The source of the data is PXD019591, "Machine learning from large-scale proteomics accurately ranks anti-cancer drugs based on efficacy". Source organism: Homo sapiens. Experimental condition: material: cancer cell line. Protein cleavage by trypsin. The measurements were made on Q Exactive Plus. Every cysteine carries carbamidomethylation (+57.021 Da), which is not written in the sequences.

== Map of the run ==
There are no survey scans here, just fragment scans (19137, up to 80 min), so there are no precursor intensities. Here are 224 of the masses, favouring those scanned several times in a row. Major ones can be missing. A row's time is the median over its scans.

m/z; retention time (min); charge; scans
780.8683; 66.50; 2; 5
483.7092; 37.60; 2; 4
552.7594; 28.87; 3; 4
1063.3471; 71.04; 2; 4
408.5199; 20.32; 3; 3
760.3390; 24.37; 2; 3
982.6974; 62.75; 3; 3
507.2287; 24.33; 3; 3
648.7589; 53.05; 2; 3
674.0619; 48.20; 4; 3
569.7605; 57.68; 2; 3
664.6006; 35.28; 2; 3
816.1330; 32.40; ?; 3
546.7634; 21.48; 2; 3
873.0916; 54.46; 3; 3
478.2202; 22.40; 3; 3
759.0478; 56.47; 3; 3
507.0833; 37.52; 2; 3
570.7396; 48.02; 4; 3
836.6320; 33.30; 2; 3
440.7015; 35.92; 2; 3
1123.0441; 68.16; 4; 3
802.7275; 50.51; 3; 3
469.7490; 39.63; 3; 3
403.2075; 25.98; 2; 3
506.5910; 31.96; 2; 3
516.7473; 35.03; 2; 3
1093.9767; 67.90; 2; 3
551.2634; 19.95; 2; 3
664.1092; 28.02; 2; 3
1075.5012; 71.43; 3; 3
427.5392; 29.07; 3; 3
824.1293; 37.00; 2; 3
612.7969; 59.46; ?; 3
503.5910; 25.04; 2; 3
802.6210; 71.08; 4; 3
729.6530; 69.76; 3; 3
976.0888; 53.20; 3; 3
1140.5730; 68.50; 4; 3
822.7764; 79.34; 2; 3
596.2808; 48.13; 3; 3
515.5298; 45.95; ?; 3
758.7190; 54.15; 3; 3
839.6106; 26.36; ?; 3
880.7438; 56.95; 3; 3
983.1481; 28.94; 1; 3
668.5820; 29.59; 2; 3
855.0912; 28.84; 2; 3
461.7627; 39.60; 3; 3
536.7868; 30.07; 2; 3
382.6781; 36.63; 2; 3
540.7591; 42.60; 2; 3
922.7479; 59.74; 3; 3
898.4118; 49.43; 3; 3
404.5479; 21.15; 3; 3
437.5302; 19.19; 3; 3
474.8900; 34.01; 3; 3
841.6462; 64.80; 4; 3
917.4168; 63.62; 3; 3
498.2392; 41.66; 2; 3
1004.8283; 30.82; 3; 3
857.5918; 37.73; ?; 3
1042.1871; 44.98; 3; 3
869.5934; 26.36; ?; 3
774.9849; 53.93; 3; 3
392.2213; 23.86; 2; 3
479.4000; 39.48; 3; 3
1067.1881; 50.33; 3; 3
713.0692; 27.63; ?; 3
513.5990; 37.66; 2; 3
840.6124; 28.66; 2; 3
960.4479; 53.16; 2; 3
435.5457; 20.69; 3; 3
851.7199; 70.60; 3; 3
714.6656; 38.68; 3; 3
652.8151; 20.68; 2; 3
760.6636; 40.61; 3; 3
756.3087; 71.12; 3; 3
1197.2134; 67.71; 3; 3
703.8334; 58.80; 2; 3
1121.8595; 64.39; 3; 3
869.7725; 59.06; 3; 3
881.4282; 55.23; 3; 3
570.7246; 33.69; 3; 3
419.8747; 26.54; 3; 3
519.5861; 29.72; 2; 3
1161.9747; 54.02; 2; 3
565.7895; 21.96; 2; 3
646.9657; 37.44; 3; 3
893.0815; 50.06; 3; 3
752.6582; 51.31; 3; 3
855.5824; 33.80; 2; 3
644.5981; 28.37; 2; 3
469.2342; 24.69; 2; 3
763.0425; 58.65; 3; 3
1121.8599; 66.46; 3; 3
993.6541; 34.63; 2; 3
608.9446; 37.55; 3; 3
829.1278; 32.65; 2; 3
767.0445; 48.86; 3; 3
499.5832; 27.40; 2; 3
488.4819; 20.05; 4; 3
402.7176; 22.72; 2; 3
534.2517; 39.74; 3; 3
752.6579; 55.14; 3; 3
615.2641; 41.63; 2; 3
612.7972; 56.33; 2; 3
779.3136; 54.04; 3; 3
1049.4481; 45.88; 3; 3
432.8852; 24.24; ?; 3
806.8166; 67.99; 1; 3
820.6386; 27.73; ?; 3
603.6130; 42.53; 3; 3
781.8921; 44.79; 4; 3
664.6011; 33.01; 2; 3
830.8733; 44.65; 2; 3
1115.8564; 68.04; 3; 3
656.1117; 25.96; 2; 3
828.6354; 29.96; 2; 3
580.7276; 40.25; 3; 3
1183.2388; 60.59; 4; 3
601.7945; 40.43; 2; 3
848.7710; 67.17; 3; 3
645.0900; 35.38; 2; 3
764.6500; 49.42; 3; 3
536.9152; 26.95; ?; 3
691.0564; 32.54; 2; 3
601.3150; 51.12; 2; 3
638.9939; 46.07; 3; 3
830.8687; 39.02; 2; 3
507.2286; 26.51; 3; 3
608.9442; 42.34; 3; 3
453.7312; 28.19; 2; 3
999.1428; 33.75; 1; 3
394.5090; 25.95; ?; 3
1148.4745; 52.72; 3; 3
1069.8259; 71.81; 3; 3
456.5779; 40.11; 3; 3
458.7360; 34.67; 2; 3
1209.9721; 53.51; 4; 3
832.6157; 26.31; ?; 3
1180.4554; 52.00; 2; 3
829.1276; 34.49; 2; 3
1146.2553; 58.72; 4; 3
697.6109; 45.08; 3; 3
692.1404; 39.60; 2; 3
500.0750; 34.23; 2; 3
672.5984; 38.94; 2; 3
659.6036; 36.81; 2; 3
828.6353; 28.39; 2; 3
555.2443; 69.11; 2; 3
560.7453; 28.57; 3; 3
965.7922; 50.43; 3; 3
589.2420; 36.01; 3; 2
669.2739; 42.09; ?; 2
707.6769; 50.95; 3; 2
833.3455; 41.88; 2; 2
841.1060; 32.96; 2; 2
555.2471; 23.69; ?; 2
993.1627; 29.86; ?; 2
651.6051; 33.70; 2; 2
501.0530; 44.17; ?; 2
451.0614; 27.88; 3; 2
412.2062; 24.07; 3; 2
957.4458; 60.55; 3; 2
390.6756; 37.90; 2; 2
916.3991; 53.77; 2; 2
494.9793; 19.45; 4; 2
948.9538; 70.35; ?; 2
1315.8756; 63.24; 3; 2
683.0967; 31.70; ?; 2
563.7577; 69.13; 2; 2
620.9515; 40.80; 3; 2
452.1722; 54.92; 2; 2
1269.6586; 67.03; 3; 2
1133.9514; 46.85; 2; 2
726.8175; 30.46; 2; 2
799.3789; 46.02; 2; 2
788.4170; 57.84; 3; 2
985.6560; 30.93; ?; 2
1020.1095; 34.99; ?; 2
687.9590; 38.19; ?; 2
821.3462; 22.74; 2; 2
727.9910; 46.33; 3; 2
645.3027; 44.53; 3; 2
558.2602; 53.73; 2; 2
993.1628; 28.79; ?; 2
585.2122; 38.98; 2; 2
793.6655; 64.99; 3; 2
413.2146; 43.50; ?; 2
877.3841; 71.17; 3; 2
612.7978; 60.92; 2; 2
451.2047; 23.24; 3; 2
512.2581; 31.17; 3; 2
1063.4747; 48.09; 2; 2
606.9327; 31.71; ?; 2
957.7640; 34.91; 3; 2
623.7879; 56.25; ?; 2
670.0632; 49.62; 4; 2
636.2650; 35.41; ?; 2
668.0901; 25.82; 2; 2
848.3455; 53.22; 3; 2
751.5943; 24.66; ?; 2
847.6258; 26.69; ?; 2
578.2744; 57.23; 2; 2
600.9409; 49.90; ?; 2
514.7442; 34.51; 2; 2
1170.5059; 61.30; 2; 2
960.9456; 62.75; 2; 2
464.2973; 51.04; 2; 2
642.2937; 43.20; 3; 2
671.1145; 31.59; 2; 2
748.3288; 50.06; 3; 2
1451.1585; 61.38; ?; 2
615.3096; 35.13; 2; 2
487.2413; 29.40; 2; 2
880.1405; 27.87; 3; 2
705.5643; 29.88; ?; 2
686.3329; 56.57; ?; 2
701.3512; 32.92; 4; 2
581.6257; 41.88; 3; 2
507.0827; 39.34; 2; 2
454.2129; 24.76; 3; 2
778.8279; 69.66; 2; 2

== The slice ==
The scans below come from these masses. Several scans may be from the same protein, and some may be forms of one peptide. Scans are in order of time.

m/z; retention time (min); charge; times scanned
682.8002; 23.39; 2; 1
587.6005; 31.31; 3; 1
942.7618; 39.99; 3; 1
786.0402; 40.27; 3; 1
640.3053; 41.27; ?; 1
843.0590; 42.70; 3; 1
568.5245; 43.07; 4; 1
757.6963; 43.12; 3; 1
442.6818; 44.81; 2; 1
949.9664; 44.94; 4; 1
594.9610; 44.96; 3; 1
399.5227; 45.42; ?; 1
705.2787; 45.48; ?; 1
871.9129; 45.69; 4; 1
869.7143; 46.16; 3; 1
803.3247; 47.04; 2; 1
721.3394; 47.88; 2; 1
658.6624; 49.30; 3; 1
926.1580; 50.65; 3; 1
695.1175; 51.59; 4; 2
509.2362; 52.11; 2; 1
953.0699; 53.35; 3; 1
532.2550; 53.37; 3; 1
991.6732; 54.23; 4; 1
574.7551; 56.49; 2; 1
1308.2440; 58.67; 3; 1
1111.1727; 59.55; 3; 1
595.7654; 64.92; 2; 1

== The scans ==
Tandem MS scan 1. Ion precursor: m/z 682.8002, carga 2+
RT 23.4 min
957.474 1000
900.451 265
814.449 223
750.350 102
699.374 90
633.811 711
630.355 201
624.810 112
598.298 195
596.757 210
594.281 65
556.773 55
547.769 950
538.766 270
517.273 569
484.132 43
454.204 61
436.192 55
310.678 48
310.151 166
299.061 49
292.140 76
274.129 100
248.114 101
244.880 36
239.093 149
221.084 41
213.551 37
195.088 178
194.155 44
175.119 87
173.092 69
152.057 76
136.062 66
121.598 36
Ion assignments: 175.119 [y1]; 517.273 [y5]; 630.355 [y6]; 596.757 [y11^2]; 173.092 [b2]; 310.151 [b3]; 454.204 [b5]; 699.374 [y7-98]; 900.451 [y9-98]; 957.474 [y10-98]; 547.769 [y11-98^2]; 598.298 [y12-98^2]; 292.140 [b3-18]; 436.192 [b5-18]; 750.350 [b8-98]; 633.811 [precursor-98^2]; 195.088 [int. HG]
Rank 1: ATHGSNS(+79.97)LPSSAR - 0.90; alternatively ATHGS(+79.97)NSLPSSAR - 0.05
The fragments leave the site open.

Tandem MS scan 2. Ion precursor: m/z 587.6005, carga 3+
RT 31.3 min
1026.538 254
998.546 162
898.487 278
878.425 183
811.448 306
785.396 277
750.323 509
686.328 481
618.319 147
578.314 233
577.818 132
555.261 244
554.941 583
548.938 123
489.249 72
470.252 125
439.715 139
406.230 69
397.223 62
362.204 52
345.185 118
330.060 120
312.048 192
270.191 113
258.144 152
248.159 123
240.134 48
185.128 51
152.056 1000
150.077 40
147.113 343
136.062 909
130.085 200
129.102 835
Ion assignments: 147.113 [y1]; 248.159 [y2]; 406.230 [y4]; 750.323 [y7]; 878.425 [y8]; 439.715 [y8^2]; 489.249 [y9^2]; 270.191 [b2]; 129.102 [y1-18]; 130.085 [y1-17]; 470.252 [b4-98]; 686.328 [b6-98]; 785.396 [b7-98]; 554.941 [precursor-98^3]
Rank 1: RLS(+79.97)MSEVKDDNSATK - 0.80; alternatively RLSMS(+79.97)EVKDDNSATK - 0.15
The fragments leave the site open.

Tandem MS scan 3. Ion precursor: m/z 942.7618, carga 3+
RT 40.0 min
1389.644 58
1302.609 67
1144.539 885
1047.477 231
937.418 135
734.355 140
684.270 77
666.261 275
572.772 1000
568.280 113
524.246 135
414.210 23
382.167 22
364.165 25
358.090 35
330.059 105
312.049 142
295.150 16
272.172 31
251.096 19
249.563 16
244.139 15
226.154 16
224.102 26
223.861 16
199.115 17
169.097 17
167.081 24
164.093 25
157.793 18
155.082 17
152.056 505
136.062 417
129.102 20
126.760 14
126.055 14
Ion assignments: 272.172 [y2]; 734.355 [y8]; 1047.477 [y11]; 524.246 [y11^2]; 1144.539 [y12]; 572.772 [y12^2]; 1302.609 [y14]; 1389.644 [y15]; 244.139 [b2]; 684.270 [b6]; 937.418 [b9]; 414.210 [b4-98]; 666.261 [b6-18]; 382.167 [b7-18^2]; 155.082 [int. PG]
Rank 1: RSS(+79.97)TATPGVTSGPSASGTPPSEGGGGSFPR - 0.45; alternatively RSST(+79.97)ATPGVTSGPSASGTPPSEGGGGSFPR - 0.25; alternatively RS(+79.97)STATPGVTSGPSASGTPPSEGGGGSFPR - 0.10; alternatively RSSTAT(+79.97)PGVTSGPSASGTPPSEGGGGSFPR - 0.10
The fragments leave the site open.

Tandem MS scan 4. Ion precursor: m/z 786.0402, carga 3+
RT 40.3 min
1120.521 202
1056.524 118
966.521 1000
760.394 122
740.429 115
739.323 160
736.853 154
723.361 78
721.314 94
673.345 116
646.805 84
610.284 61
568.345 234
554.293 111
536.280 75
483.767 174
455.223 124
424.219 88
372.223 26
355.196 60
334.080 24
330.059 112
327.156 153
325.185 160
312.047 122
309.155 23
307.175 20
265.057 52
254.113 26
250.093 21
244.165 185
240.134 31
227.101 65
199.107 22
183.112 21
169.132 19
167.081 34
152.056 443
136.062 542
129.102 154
Ion assignments: 244.165 [y2]; 372.223 [y3]; 568.345 [y5]; 740.429 [y7]; 966.521 [y9]; 483.767 [y9^2]; 129.102 [y1-18]; 355.196 [y3-17]; 240.134 [b3-18]; 424.219 [b5-98]; 610.284 [b7-98]; 739.323 [b8-98]; 646.805 [b13-98^2]; 1056.524 [b21-98^2]; 199.107 [int. EP-28]; 227.101 [int. EP]; 265.057 [int. S(+79.97)P]; 325.185 [int. PVQ]; 455.223 [int. PNDK]; 554.293 [int. PNDKV]
Rank 1: GSIS(+79.97)PDAEPNDKVPETAPVQPK - 0.85; alternatively GS(+79.97)ISPDAEPNDKVPETAPVQPK - 0.05
The fragments leave the site open.

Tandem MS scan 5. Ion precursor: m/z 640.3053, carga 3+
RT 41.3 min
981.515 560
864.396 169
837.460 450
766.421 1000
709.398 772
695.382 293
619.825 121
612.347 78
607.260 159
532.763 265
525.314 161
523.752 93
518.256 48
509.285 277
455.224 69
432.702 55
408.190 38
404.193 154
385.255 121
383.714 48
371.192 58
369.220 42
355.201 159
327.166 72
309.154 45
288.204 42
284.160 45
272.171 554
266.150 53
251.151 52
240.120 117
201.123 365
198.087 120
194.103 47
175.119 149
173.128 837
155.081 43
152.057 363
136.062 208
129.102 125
Ion assignments: 175.119 [y1]; 612.347 [y6]; 709.398 [y7]; 355.201 [y7^2]; 766.421 [y8]; 383.714 [y8^2]; 523.752 [y10^2]; 266.150 [int. APP]
Rank 1: GS(+79.97)RAPPART(+79.97)VGPPTPAAR - 0.80

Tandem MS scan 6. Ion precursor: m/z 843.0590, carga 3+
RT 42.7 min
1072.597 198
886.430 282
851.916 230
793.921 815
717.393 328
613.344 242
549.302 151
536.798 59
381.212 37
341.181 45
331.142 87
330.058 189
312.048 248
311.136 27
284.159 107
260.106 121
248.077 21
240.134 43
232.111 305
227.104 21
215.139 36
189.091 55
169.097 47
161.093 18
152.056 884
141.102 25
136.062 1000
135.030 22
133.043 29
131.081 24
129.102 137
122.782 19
Ion assignments: 613.344 [y5]; 1072.597 [y9]; 536.798 [y9^2]; 851.916 [y15^2]; 189.091 [b2]; 886.430 [y16-98^2]; 284.159 [b3-18]; 161.093 [a2]; 133.043 [imm. C(cam)]
Rank 1: STLSAPTS(+79.97)PCSQSAPSFKPNQVR - 0.55

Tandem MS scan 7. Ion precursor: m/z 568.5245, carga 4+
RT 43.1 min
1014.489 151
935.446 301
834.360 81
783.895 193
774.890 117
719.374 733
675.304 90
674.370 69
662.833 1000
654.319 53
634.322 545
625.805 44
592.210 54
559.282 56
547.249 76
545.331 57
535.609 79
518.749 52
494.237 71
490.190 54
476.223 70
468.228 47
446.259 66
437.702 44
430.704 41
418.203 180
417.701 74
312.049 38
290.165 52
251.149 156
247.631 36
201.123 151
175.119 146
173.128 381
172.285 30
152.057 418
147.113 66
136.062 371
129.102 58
Ion assignments: 175.119 [y1]; 418.203 [y3]; 547.249 [y4]; 675.304 [y5]; 1014.489 [y8]; 634.322 [y10^2]; 662.833 [y11^2]; 719.374 [y12^2]; 783.895 [y13^2]; 251.149 [b2]; 592.210 [b5]; 625.805 [y10-17^2]; 654.319 [y11-17^2]; 774.890 [y13-18^2]; 494.237 [b5-98]; 173.128 [int. SL-28]; 201.123 [int. SL]
Rank 1: LHS(+79.97)SSLELGPRPLEQENER - 0.55; alternatively LHSS(+79.97)SLELGPRPLEQENER - 0.25; alternatively LHSSS(+79.97)LELGPRPLEQENER - 0.20
The fragments leave the site open.

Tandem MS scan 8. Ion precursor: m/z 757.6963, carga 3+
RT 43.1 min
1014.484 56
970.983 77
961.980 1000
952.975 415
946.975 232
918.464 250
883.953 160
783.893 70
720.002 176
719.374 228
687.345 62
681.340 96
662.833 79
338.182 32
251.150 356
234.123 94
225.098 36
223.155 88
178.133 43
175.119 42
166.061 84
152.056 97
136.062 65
Ion assignments: 175.119 [y1]; 1014.484 [y8]; 662.833 [y11^2]; 719.374 [y12^2]; 783.893 [y13^2]; 883.953 [y15^2]; 720.002 [y18^3]; 251.150 [b2]; 338.182 [b3]; 918.464 [y16-98^2]; 961.980 [y17-98^2]; 223.155 [a2]; 225.098 [int. HS]
Rank 1: LHSS(+79.97)SLELGPRPLEQENER - 0.85

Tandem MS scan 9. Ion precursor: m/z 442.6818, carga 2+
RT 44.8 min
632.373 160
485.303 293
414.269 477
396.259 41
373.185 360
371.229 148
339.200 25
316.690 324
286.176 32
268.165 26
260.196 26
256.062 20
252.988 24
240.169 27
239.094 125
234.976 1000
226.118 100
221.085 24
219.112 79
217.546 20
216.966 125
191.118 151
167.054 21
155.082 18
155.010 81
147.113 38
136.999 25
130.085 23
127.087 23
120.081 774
Ion assignments: no assignments
Rank 1: unknown

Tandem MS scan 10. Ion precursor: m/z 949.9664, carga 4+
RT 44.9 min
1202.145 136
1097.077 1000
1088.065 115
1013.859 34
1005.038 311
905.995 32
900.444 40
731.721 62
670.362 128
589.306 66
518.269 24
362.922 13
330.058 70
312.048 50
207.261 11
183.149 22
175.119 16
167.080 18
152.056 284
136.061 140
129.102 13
Ion assignments: 175.119 [y1]; 905.995 [y18^2]; 1005.038 [y20^2]; 670.362 [y20^3]; 1097.077 [y22^2]; 731.721 [y22^3]; 1202.145 [y24^2]; 1088.065 [y22-18^2]
Rank 1: IAKTPS(+79.97)PPEEPS(+79.97)PLPSPTASPNHTLAPASPAPARPR - 0.25; alternatively IAKT(+79.97)PSPPEEPS(+79.97)PLPSPTASPNHTLAPASPAPARPR - 0.20; alternatively IAKT(+79.97)PS(+79.97)PPEEPSPLPSPTASPNHTLAPASPAPARPR - 0.10
The fragments leave the site open.

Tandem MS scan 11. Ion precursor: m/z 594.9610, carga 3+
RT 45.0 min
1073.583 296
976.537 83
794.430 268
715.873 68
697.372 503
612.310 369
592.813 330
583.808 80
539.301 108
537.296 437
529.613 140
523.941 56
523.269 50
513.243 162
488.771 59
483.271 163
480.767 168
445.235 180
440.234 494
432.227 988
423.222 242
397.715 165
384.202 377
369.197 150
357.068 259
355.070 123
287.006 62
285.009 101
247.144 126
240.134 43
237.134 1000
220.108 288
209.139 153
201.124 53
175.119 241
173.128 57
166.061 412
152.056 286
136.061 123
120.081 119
Ion assignments: 175.119 [y1]; 369.197 [y3]; 440.234 [y4]; 539.301 [y5]; 697.372 [y7]; 794.430 [y8]; 397.715 [y8^2]; 237.134 [b2]; 384.202 [b3]; 483.271 [b4]; 612.310 [b5]; 432.227 [y9-98^2]; 976.537 [y10-98]; 488.771 [y10-98^2]; 1073.583 [y11-98]; 537.296 [y11-98^2]; 209.139 [a2]; 247.144 [int. FV]; 513.243 [int. HFVE]; 120.081 [imm. F]
Rank 1: VHFVEPLS(+79.97)PTGVAGHR - 0.99

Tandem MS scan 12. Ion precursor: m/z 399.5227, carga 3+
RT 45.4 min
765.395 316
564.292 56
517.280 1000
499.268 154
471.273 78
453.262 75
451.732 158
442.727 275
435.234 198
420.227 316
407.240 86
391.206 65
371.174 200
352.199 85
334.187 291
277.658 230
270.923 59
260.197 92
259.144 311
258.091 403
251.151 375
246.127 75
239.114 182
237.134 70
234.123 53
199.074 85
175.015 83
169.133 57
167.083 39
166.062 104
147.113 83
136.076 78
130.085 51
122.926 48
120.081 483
Ion assignments: 147.113 [y1]; 260.197 [y2]; 420.227 [y3]; 517.280 [y4]; 259.144 [y4^2]; 765.395 [y6]; 451.732 [y7^2]; 130.085 [y1-17]; 442.727 [y7-18^2]; 499.268 [y8-18^2]; 334.187 [b3-98]; 435.234 [b4-98]; 239.114 [int. HT]; 251.151 [int. IH]; 258.091 [int. PC]; 352.199 [int. IHT]; 371.174 [int. PCL]; 120.081 [imm. F]
Rank 1: T(+79.97)IHTFPCLK - 0.95; alternatively TIHT(+79.97)FPCLK - 0.05
The fragments leave the site open.

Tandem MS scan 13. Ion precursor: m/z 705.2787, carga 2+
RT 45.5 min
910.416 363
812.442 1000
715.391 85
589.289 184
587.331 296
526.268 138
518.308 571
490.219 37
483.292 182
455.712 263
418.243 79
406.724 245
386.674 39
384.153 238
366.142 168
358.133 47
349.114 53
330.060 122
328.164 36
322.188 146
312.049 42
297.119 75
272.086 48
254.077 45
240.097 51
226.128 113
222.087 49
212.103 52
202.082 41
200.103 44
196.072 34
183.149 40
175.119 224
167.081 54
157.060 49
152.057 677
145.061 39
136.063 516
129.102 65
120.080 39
Ion assignments: 175.119 [y1]; 322.188 [y2]; 518.308 [y4]; 910.416 [y7]; 455.712 [y7^2]; 145.061 [b2]; 587.331 [y5-98]; 715.391 [y6-98]; 812.442 [y7-98]; 406.724 [y7-98^2]; 490.219 [y8-18^2]; 120.080 [imm. F]
Rank 1: SGT(+79.97)SSPQS(+79.97)PVFR - 0.50; alternatively SGTSS(+79.97)PQS(+79.97)PVFR - 0.40; alternatively SGTS(+79.97)SPQS(+79.97)PVFR - 0.05
The fragments leave the site open.

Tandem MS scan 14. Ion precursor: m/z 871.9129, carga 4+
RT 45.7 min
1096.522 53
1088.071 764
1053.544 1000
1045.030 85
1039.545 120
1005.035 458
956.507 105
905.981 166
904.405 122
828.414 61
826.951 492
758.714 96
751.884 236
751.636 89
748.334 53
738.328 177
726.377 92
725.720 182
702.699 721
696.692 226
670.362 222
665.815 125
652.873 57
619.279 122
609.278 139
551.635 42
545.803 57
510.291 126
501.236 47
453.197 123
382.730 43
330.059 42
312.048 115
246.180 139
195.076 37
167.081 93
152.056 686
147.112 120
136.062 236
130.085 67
Ion assignments: 382.730 [y7^2]; 510.291 [y10^2]; 545.803 [y11^2]; 652.873 [y13^2]; 826.951 [y16^2]; 551.635 [y16^3]; 905.981 [y18^2]; 956.507 [y19^2]; 1005.035 [y20^2]; 670.362 [y20^3]; 828.414 [y24^3]; 609.278 [b6]; 738.328 [b7]; 1039.545 [y21-98^2]; 1088.071 [y22-98^2]; 904.405 [b9-98]; 453.197 [int. PPEE]
Rank 1: TPSPPEEPS(+79.97)PLPS(+79.97)PTASPNHTLAPASPAPARPR - 0.80

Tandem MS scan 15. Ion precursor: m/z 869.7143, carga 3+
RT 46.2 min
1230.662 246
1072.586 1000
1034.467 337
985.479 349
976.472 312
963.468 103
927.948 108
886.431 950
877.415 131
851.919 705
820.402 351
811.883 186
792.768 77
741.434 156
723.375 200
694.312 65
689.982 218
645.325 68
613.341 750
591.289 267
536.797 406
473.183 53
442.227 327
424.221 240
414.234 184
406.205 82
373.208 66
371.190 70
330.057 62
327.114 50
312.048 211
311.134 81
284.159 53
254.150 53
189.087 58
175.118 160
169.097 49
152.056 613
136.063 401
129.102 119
Ion assignments: 175.118 [y1]; 613.341 [y5]; 741.434 [y6]; 1072.586 [y9]; 536.797 [y9^2]; 1230.662 [y11]; 723.375 [y13^2]; 851.919 [y15^2]; 1034.467 [y18^2]; 189.087 [b2]; 886.431 [y16-98^2]; 985.479 [y18-98^2]; 284.159 [b3-18]; 371.190 [b4-98]; 442.227 [b5-98]; 169.097 [int. AP]; 473.183 [int. PCSQ]
Rank 1: STLS(+79.97)APTS(+79.97)PCSQSAPSFKPNQVR - 0.80; alternatively S(+79.97)TLSAPTS(+79.97)PCSQSAPSFKPNQVR - 0.10; alternatively ST(+79.97)LSAPTS(+79.97)PCSQSAPSFKPNQVR - 0.05
The fragments leave the site open.

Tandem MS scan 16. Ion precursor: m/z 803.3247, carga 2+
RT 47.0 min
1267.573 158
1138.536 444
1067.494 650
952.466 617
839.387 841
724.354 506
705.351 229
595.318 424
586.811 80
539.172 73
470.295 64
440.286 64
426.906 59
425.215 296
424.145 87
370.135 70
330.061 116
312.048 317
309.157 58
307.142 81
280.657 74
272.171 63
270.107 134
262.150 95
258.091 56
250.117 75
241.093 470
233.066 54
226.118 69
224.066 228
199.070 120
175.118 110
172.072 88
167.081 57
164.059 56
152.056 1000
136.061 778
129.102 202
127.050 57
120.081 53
Ion assignments: 175.118 [y1]; 262.150 [y2]; 425.215 [y3]; 595.318 [y5]; 724.354 [y6]; 839.387 [y7]; 952.466 [y8]; 1067.494 [y9]; 1138.536 [y10]; 1267.573 [y11]; 172.072 [b2]; 241.093 [b3-98]; 370.135 [b4-98]
Rank 1: NGS(+79.97)EADIDEGLYSR - 0.99

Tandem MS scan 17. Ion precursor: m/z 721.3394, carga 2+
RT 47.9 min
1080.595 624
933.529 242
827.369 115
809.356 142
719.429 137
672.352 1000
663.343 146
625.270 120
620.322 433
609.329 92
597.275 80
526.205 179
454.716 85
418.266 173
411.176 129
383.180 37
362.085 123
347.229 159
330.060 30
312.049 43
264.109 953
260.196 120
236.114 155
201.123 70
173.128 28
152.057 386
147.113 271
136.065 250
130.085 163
Ion assignments: 147.113 [y1]; 260.196 [y2]; 347.229 [y3]; 418.266 [y4]; 719.429 [y7]; 933.529 [y9]; 1080.595 [y10]; 609.329 [y11^2]; 362.085 [b3]; 130.085 [y1-17]; 264.109 [b3-98]; 411.176 [b4-98]; 526.205 [b5-98]; 625.270 [b6-98]; 827.369 [b8-98]; 672.352 [precursor-98^2]; 173.128 [int. VT-28]; 201.123 [int. VT]
Rank 1: S(+79.97)GHFDVTTVASIK - 0.99

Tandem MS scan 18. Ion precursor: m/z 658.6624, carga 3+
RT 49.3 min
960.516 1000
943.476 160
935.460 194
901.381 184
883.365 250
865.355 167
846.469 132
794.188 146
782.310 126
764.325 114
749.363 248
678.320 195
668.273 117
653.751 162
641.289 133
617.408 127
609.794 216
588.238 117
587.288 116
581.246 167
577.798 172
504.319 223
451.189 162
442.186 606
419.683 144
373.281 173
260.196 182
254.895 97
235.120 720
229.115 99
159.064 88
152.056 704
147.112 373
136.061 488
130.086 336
Ion assignments: 147.112 [y1]; 260.196 [y2]; 373.281 [y3]; 504.319 [y4]; 617.408 [y5]; 846.469 [y7]; 960.516 [y8]; 235.120 [b2]; 901.381 [b8]; 451.189 [b8^2]; 130.086 [y1-17]; 943.476 [y8-17]; 581.246 [b5-18]; 668.273 [b6-18]; 782.310 [b7-18]; 883.365 [b8-18]; 442.186 [b8-18^2]
Rank 1: HPSYNSNTLNNDIMLIK - 0.99

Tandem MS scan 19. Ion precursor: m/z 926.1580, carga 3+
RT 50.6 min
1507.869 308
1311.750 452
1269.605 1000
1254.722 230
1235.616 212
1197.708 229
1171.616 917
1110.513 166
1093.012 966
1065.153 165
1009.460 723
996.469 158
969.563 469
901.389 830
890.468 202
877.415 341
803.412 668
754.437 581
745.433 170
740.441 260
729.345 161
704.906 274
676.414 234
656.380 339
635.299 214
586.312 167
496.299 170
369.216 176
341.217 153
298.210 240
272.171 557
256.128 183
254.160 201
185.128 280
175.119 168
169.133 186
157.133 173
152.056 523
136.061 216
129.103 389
Ion assignments: 175.119 [y1]; 272.171 [y2]; 901.389 [y8]; 1269.605 [y12]; 635.299 [y12^2]; 496.299 [b4]; 1197.708 [b11]; 1254.722 [b12]; 1311.750 [b13]; 656.380 [b13^2]; 704.906 [b14^2]; 1507.869 [b15]; 754.437 [b15^2]; 254.160 [y2-18]; 803.412 [y8-98]; 996.469 [y9-18]; 1171.616 [y12-98]; 586.312 [y12-98^2]; 969.563 [b9-18]; 745.433 [b15-18^2]; 157.133 [int. AL-28]; 185.128 [int. AL]; 256.128 [int. PSA]
Rank 1: NKPRPPPLSPLGGPVPSALPNGPPS(+79.97)PR - 0.90

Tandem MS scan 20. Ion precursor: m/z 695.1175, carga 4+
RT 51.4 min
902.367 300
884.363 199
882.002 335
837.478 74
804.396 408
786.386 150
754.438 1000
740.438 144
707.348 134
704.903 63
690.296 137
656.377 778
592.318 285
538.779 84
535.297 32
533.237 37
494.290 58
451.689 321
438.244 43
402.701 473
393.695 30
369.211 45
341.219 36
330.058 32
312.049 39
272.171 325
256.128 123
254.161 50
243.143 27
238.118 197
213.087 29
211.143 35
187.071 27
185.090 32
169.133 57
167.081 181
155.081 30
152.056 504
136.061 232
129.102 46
Compared with scan 19, this peptide measures about 0.99 Da heavier. Recurring here: scan 19's b13^2, b14^2, b15^2 and y2. Shifted by that mass: that scan's y8 to 902.367.
Ion assignments: 272.171 [y2]; 690.296 [y6]; 902.367 [y8]; 451.689 [y8^2]; 243.143 [b2]; 494.290 [b9^2]; 656.377 [b13^2]; 704.903 [b14^2]; 754.438 [b15^2]; 882.002 [b18^2]; 254.161 [y2-18]; 438.244 [y4-98]; 535.297 [y5-98]; 592.318 [y6-98]; 707.348 [y7-98]; 804.396 [y8-98]; 884.363 [y8-18]; 402.701 [y8-98^2]; 837.478 [b17-18^2]; 155.081 [int. GP]; 167.081 [int. SP-18]; 185.090 [int. SP]; 211.143 [int. PL]; 213.087 [int. PN(+0.98)]; 238.118 [int. PSA-18]; 256.128 [int. PSA]; 369.211 [int. PSAL]
Rank 1: NKPRPPPLSPLGGPVPSALPN(+0.98)GPPS(+79.97)PR - 0.90

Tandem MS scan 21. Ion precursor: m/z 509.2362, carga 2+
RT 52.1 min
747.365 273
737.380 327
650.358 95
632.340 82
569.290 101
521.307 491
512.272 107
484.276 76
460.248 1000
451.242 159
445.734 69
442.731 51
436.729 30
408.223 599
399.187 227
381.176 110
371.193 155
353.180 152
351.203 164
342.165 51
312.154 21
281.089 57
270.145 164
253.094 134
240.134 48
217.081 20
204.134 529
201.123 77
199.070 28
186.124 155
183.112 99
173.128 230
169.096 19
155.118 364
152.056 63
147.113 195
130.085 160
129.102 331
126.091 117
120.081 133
Ion assignments: 147.113 [y1]; 204.134 [y2]; 351.203 [y3]; 408.223 [y4]; 521.307 [y5]; 737.380 [y7]; 281.089 [b2]; 129.102 [y1-18]; 130.085 [y1-17]; 186.124 [y2-18]; 632.340 [y6-18]; 183.112 [b2-98]; 270.145 [b3-98]; 399.187 [b4-98]; 512.272 [b5-98]; 569.290 [b6-98]; 253.094 [a2]; 460.248 [precursor-98^2]; 173.128 [int. LS-28]; 199.070 [int. SE-18]; 201.123 [int. LS]; 217.081 [int. SE]; 120.081 [imm. F]
Rank 1: S(+79.97)LSEIGFGK - 0.98

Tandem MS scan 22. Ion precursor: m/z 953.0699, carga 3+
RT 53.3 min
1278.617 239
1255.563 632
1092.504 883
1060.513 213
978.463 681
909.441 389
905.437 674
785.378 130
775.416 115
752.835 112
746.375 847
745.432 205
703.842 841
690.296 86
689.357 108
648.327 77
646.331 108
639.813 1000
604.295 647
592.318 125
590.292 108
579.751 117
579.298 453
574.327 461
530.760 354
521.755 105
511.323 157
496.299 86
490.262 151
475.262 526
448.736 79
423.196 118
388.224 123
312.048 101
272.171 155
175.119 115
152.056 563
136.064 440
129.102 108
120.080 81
Ion assignments: 175.119 [y1]; 388.224 [y4]; 475.262 [y5]; 574.327 [y6]; 689.357 [y7]; 746.375 [y8]; 909.441 [y9]; 423.196 [b4]; 579.298 [b5]; 775.416 [b7]; 579.751 [b10^2]; 752.835 [b13^2]; 978.463 [y10-18]; 1092.504 [y11-18]; 1060.513 [b10-98]; 530.760 [b10-98^2]; 604.295 [b11-98^2]; 1278.617 [b12-98]; 639.813 [b12-98^2]; 703.842 [b13-98^2]; 120.080 [imm. F]
Rank 1: N(+0.98)GLHRPVS(+79.97)TDFAQY(+79.97)NSYGDVSGGVR - 0.90

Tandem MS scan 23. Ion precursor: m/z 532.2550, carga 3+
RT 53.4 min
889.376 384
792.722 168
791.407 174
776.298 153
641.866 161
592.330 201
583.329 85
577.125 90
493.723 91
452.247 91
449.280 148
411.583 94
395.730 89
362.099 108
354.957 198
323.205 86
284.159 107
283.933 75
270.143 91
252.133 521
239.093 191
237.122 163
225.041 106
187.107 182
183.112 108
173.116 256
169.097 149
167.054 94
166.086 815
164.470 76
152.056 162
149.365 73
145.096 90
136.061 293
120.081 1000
Ion assignments: 166.086 [y1]; 237.122 [y2]; 776.298 [b6]; 889.376 [b7]; 493.723 [b8^2]; 791.407 [b7-98]; 169.097 [int. PA]; 252.133 [int. PAT-18]; 270.143 [int. PAT]; 120.081 [imm. F]
Rank 1: HKS(+79.97)DVEIPATVTAF - 0.85

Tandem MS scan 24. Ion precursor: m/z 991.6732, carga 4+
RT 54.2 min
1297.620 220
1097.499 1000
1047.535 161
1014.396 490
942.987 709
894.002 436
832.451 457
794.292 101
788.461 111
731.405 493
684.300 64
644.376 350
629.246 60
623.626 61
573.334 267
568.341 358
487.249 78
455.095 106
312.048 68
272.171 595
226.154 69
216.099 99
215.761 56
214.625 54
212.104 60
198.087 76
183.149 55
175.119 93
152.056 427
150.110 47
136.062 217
Ion assignments: 175.119 [y1]; 272.171 [y2]; 573.334 [y5]; 644.376 [y6]; 731.405 [y7]; 832.451 [y8]; 1047.535 [y10]; 684.300 [b7]; 1014.396 [b10-98]
Rank 1: GSVSHSECST(+79.97)PPQS(+79.97)PLNIDTLSSCSQSQTSASTLPR - 0.20; alternatively GSVSHSECS(+79.97)TPPQS(+79.97)PLNIDTLSSCSQSQTSASTLPR - 0.10; alternatively GSVSHSECST(+79.97)PPQSPLNIDTLSSCS(+79.97)QSQTSASTLPR - 0.05
The fragments leave the site open.

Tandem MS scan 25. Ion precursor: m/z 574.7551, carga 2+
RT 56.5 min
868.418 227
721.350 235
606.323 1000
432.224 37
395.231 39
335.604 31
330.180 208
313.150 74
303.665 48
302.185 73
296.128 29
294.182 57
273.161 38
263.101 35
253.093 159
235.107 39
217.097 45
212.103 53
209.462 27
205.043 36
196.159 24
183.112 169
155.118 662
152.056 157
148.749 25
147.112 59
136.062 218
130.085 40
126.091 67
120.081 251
Ion assignments: 147.112 [y1]; 294.182 [y2]; 395.231 [y3]; 606.323 [y5]; 303.665 [y5^2]; 721.350 [y6]; 868.418 [y7]; 130.085 [y1-17]; 183.112 [b2-98]; 330.180 [b3-98]; 253.093 [a2]; 212.103 [int. PN]; 235.107 [int. FD-28]; 263.101 [int. FD]; 313.150 [int. PNT]; 120.081 [imm. F]
Rank 1: S(+79.97)IFDPNTFK - 0.99

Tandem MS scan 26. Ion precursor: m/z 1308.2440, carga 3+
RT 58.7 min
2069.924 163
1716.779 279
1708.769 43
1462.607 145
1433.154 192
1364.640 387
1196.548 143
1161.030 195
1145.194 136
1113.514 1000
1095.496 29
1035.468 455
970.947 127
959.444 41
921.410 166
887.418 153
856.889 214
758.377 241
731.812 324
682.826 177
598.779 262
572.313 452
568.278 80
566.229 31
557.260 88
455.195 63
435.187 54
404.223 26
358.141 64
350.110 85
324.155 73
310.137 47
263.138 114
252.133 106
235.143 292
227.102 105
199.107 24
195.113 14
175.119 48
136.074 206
Ion assignments: 175.119 [y1]; 404.223 [y3]; 572.313 [y5]; 758.377 [y7]; 887.418 [y8]; 557.260 [y10^2]; 1462.607 [y13]; 731.812 [y13^2]; 263.138 [b2]; 959.444 [b8]; 1113.514 [b10]; 1196.548 [y11-98]; 598.779 [y11-98^2]; 1364.640 [y13-98]; 682.826 [y13-98^2]; 568.278 [b5-18]; 235.143 [a2]; 195.113 [int. PP]; 199.107 [int. EP-28]; 227.102 [int. EP]; 324.155 [int. EPP]; 350.110 [int. PAT(+79.97)]; 358.141 [int. PEM]; 455.195 [int. PPEM]; 136.074 [imm. Y]
Rank 1: YVEPPEMIGPMRPEQFSDEVEPAT(+79.97)PEEGEPATQR - 0.90

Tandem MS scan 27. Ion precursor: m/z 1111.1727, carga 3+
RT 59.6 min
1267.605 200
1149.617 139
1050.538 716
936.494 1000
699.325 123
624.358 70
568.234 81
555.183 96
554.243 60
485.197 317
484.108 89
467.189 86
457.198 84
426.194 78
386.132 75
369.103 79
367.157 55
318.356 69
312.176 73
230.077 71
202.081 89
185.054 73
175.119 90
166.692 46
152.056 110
Ion assignments: 175.119 [y1]; 312.176 [y2]; 624.358 [y6]; 936.494 [y9]; 1050.538 [y10]; 1149.617 [y11]; 202.081 [b2]; 484.108 [b4]; 185.054 [b2-17]; 386.132 [b4-98]; 485.197 [b5-98]; 699.325 [b7-98]
Rank 1: SNS(+79.97)DVTISDIDAEDVLDQNAVNPNTGAALHR - 0.70; alternatively SNSDVTIS(+79.97)DIDAEDVLDQNAVNPNTGAALHR - 0.10; alternatively S(+79.97)NSDVTISDIDAEDVLDQNAVNPNTGAALHR - 0.05
The fragments leave the site open.

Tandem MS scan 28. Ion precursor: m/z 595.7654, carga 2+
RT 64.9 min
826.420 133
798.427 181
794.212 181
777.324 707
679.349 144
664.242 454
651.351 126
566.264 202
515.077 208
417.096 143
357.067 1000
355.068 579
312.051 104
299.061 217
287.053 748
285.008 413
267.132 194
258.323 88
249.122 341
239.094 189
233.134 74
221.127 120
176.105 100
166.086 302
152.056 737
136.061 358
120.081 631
Ion assignments: 166.086 [y1]; 267.132 [y2]; 664.242 [b6]; 777.324 [b7]; 249.122 [y2-18]; 566.264 [b6-98]; 679.349 [b7-98]; 826.420 [b8-98]; 120.081 [imm. F]
Rank 1: RGS(+79.97)GPEIFTF - 0.90

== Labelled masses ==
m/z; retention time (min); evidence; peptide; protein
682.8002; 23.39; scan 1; ATHGSNS(+79.97)LPSSAR (site uncertain); DLG5
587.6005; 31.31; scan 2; RLS(+79.97)MSEVKDDNSATK (site uncertain); DLG5
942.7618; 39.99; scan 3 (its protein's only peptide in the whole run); RSS(+79.97)TATPGVTSGPSASGTPPSEGGGGSFPR (site uncertain); RGL2 (rests on one peptide)
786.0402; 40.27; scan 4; GSIS(+79.97)PDAEPNDKVPETAPVQPK (site uncertain); FHOD3
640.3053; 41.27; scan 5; GS(+79.97)RAPPART(+79.97)VGPPTPAAR (uncertain); MTCL1, if the peptide is right
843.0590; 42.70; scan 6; STLSAPTS(+79.97)PCSQSAPSFKPNQVR (uncertain); FHOD3, if the peptide is right
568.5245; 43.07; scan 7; LHS(+79.97)SSLELGPRPLEQENER (site uncertain); CDR2L
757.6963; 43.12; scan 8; LHSS(+79.97)SLELGPRPLEQENER; CDR2L
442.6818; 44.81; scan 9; no label; -
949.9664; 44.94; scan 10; IAKTPS(+79.97)PPEEPS(+79.97)PLPSPTASPNHTLAPASPAPARPR (only a guess); AMPH, if the peptide is right
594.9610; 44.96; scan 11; VHFVEPLS(+79.97)PTGVAGHR; CAMSAP1
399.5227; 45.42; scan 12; T(+79.97)IHTFPCLK (site uncertain); CDR2L
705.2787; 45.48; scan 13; SGT(+79.97)SSPQS(+79.97)PVFR (site uncertain); AFAP1
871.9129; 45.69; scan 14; TPSPPEEPS(+79.97)PLPS(+79.97)PTASPNHTLAPASPAPARPR (uncertain); AMPH, if the peptide is right
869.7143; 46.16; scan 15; STLS(+79.97)APTS(+79.97)PCSQSAPSFKPNQVR (site uncertain); FHOD3
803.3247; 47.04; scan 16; NGS(+79.97)EADIDEGLYSR; UBA1
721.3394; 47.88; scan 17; S(+79.97)GHFDVTTVASIK; DLG5
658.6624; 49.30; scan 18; HPSYNSNTLNNDIMLIK; PRSS1 of Bos taurus, a contaminant
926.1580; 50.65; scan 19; NKPRPPPLSPLGGPVPSALPNGPPS(+79.97)PR; TRIP10
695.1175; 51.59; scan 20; NKPRPPPLSPLGGPVPSALPN(+0.98)GPPS(+79.97)PR; TRIP10
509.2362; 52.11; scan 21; S(+79.97)LSEIGFGK; CDK17 (or a close relative)
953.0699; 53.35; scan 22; N(+0.98)GLHRPVS(+79.97)TDFAQY(+79.97)NSYGDVSGGVR; ABLIM1
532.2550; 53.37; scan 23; HKS(+79.97)DVEIPATVTAF; ADD3
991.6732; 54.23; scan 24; GSVSHSECST(+79.97)PPQS(+79.97)PLNIDTLSSCSQSQTSASTLPR (only a guess); DLG5, if the peptide is right
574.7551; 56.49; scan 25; S(+79.97)IFDPNTFK; DLG5
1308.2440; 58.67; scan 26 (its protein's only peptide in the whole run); YVEPPEMIGPMRPEQFSDEVEPAT(+79.97)PEEGEPATQR; GAGE13 (or a close relative) (rests on one peptide)
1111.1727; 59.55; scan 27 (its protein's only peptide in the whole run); SNS(+79.97)DVTISDIDAEDVLDQNAVNPNTGAALHR (site uncertain); SIPA1L2 (rests on one peptide)
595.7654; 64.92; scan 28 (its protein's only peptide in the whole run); RGS(+79.97)GPEIFTF; IER3 (rests on one peptide)

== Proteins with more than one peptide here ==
- Scans 1, 2, 17 and 25: 4 peptides of Disks large homolog 5 (DLG5, Q8TDM6). These scans cover residues 972-980, 1248-1260, 1664-1678 and 1795-1807 of its 1919 residues. Scan 24 may belong here too.
- Scans 4 and 15: 2 peptides of FH1/FH2 domain-containing protein 3 (FHOD3, Q2V2M9). These scans cover residues 372-394 and 760-781 of its 1422 residues. Scan 6 may belong here too.
- Scans 7, 8 and 12: 2 peptides of Cerebellar degeneration-related protein 2-like (CDR2L, Q86X02). These scans cover residues 154-162 and 176-194 of its 465 residues.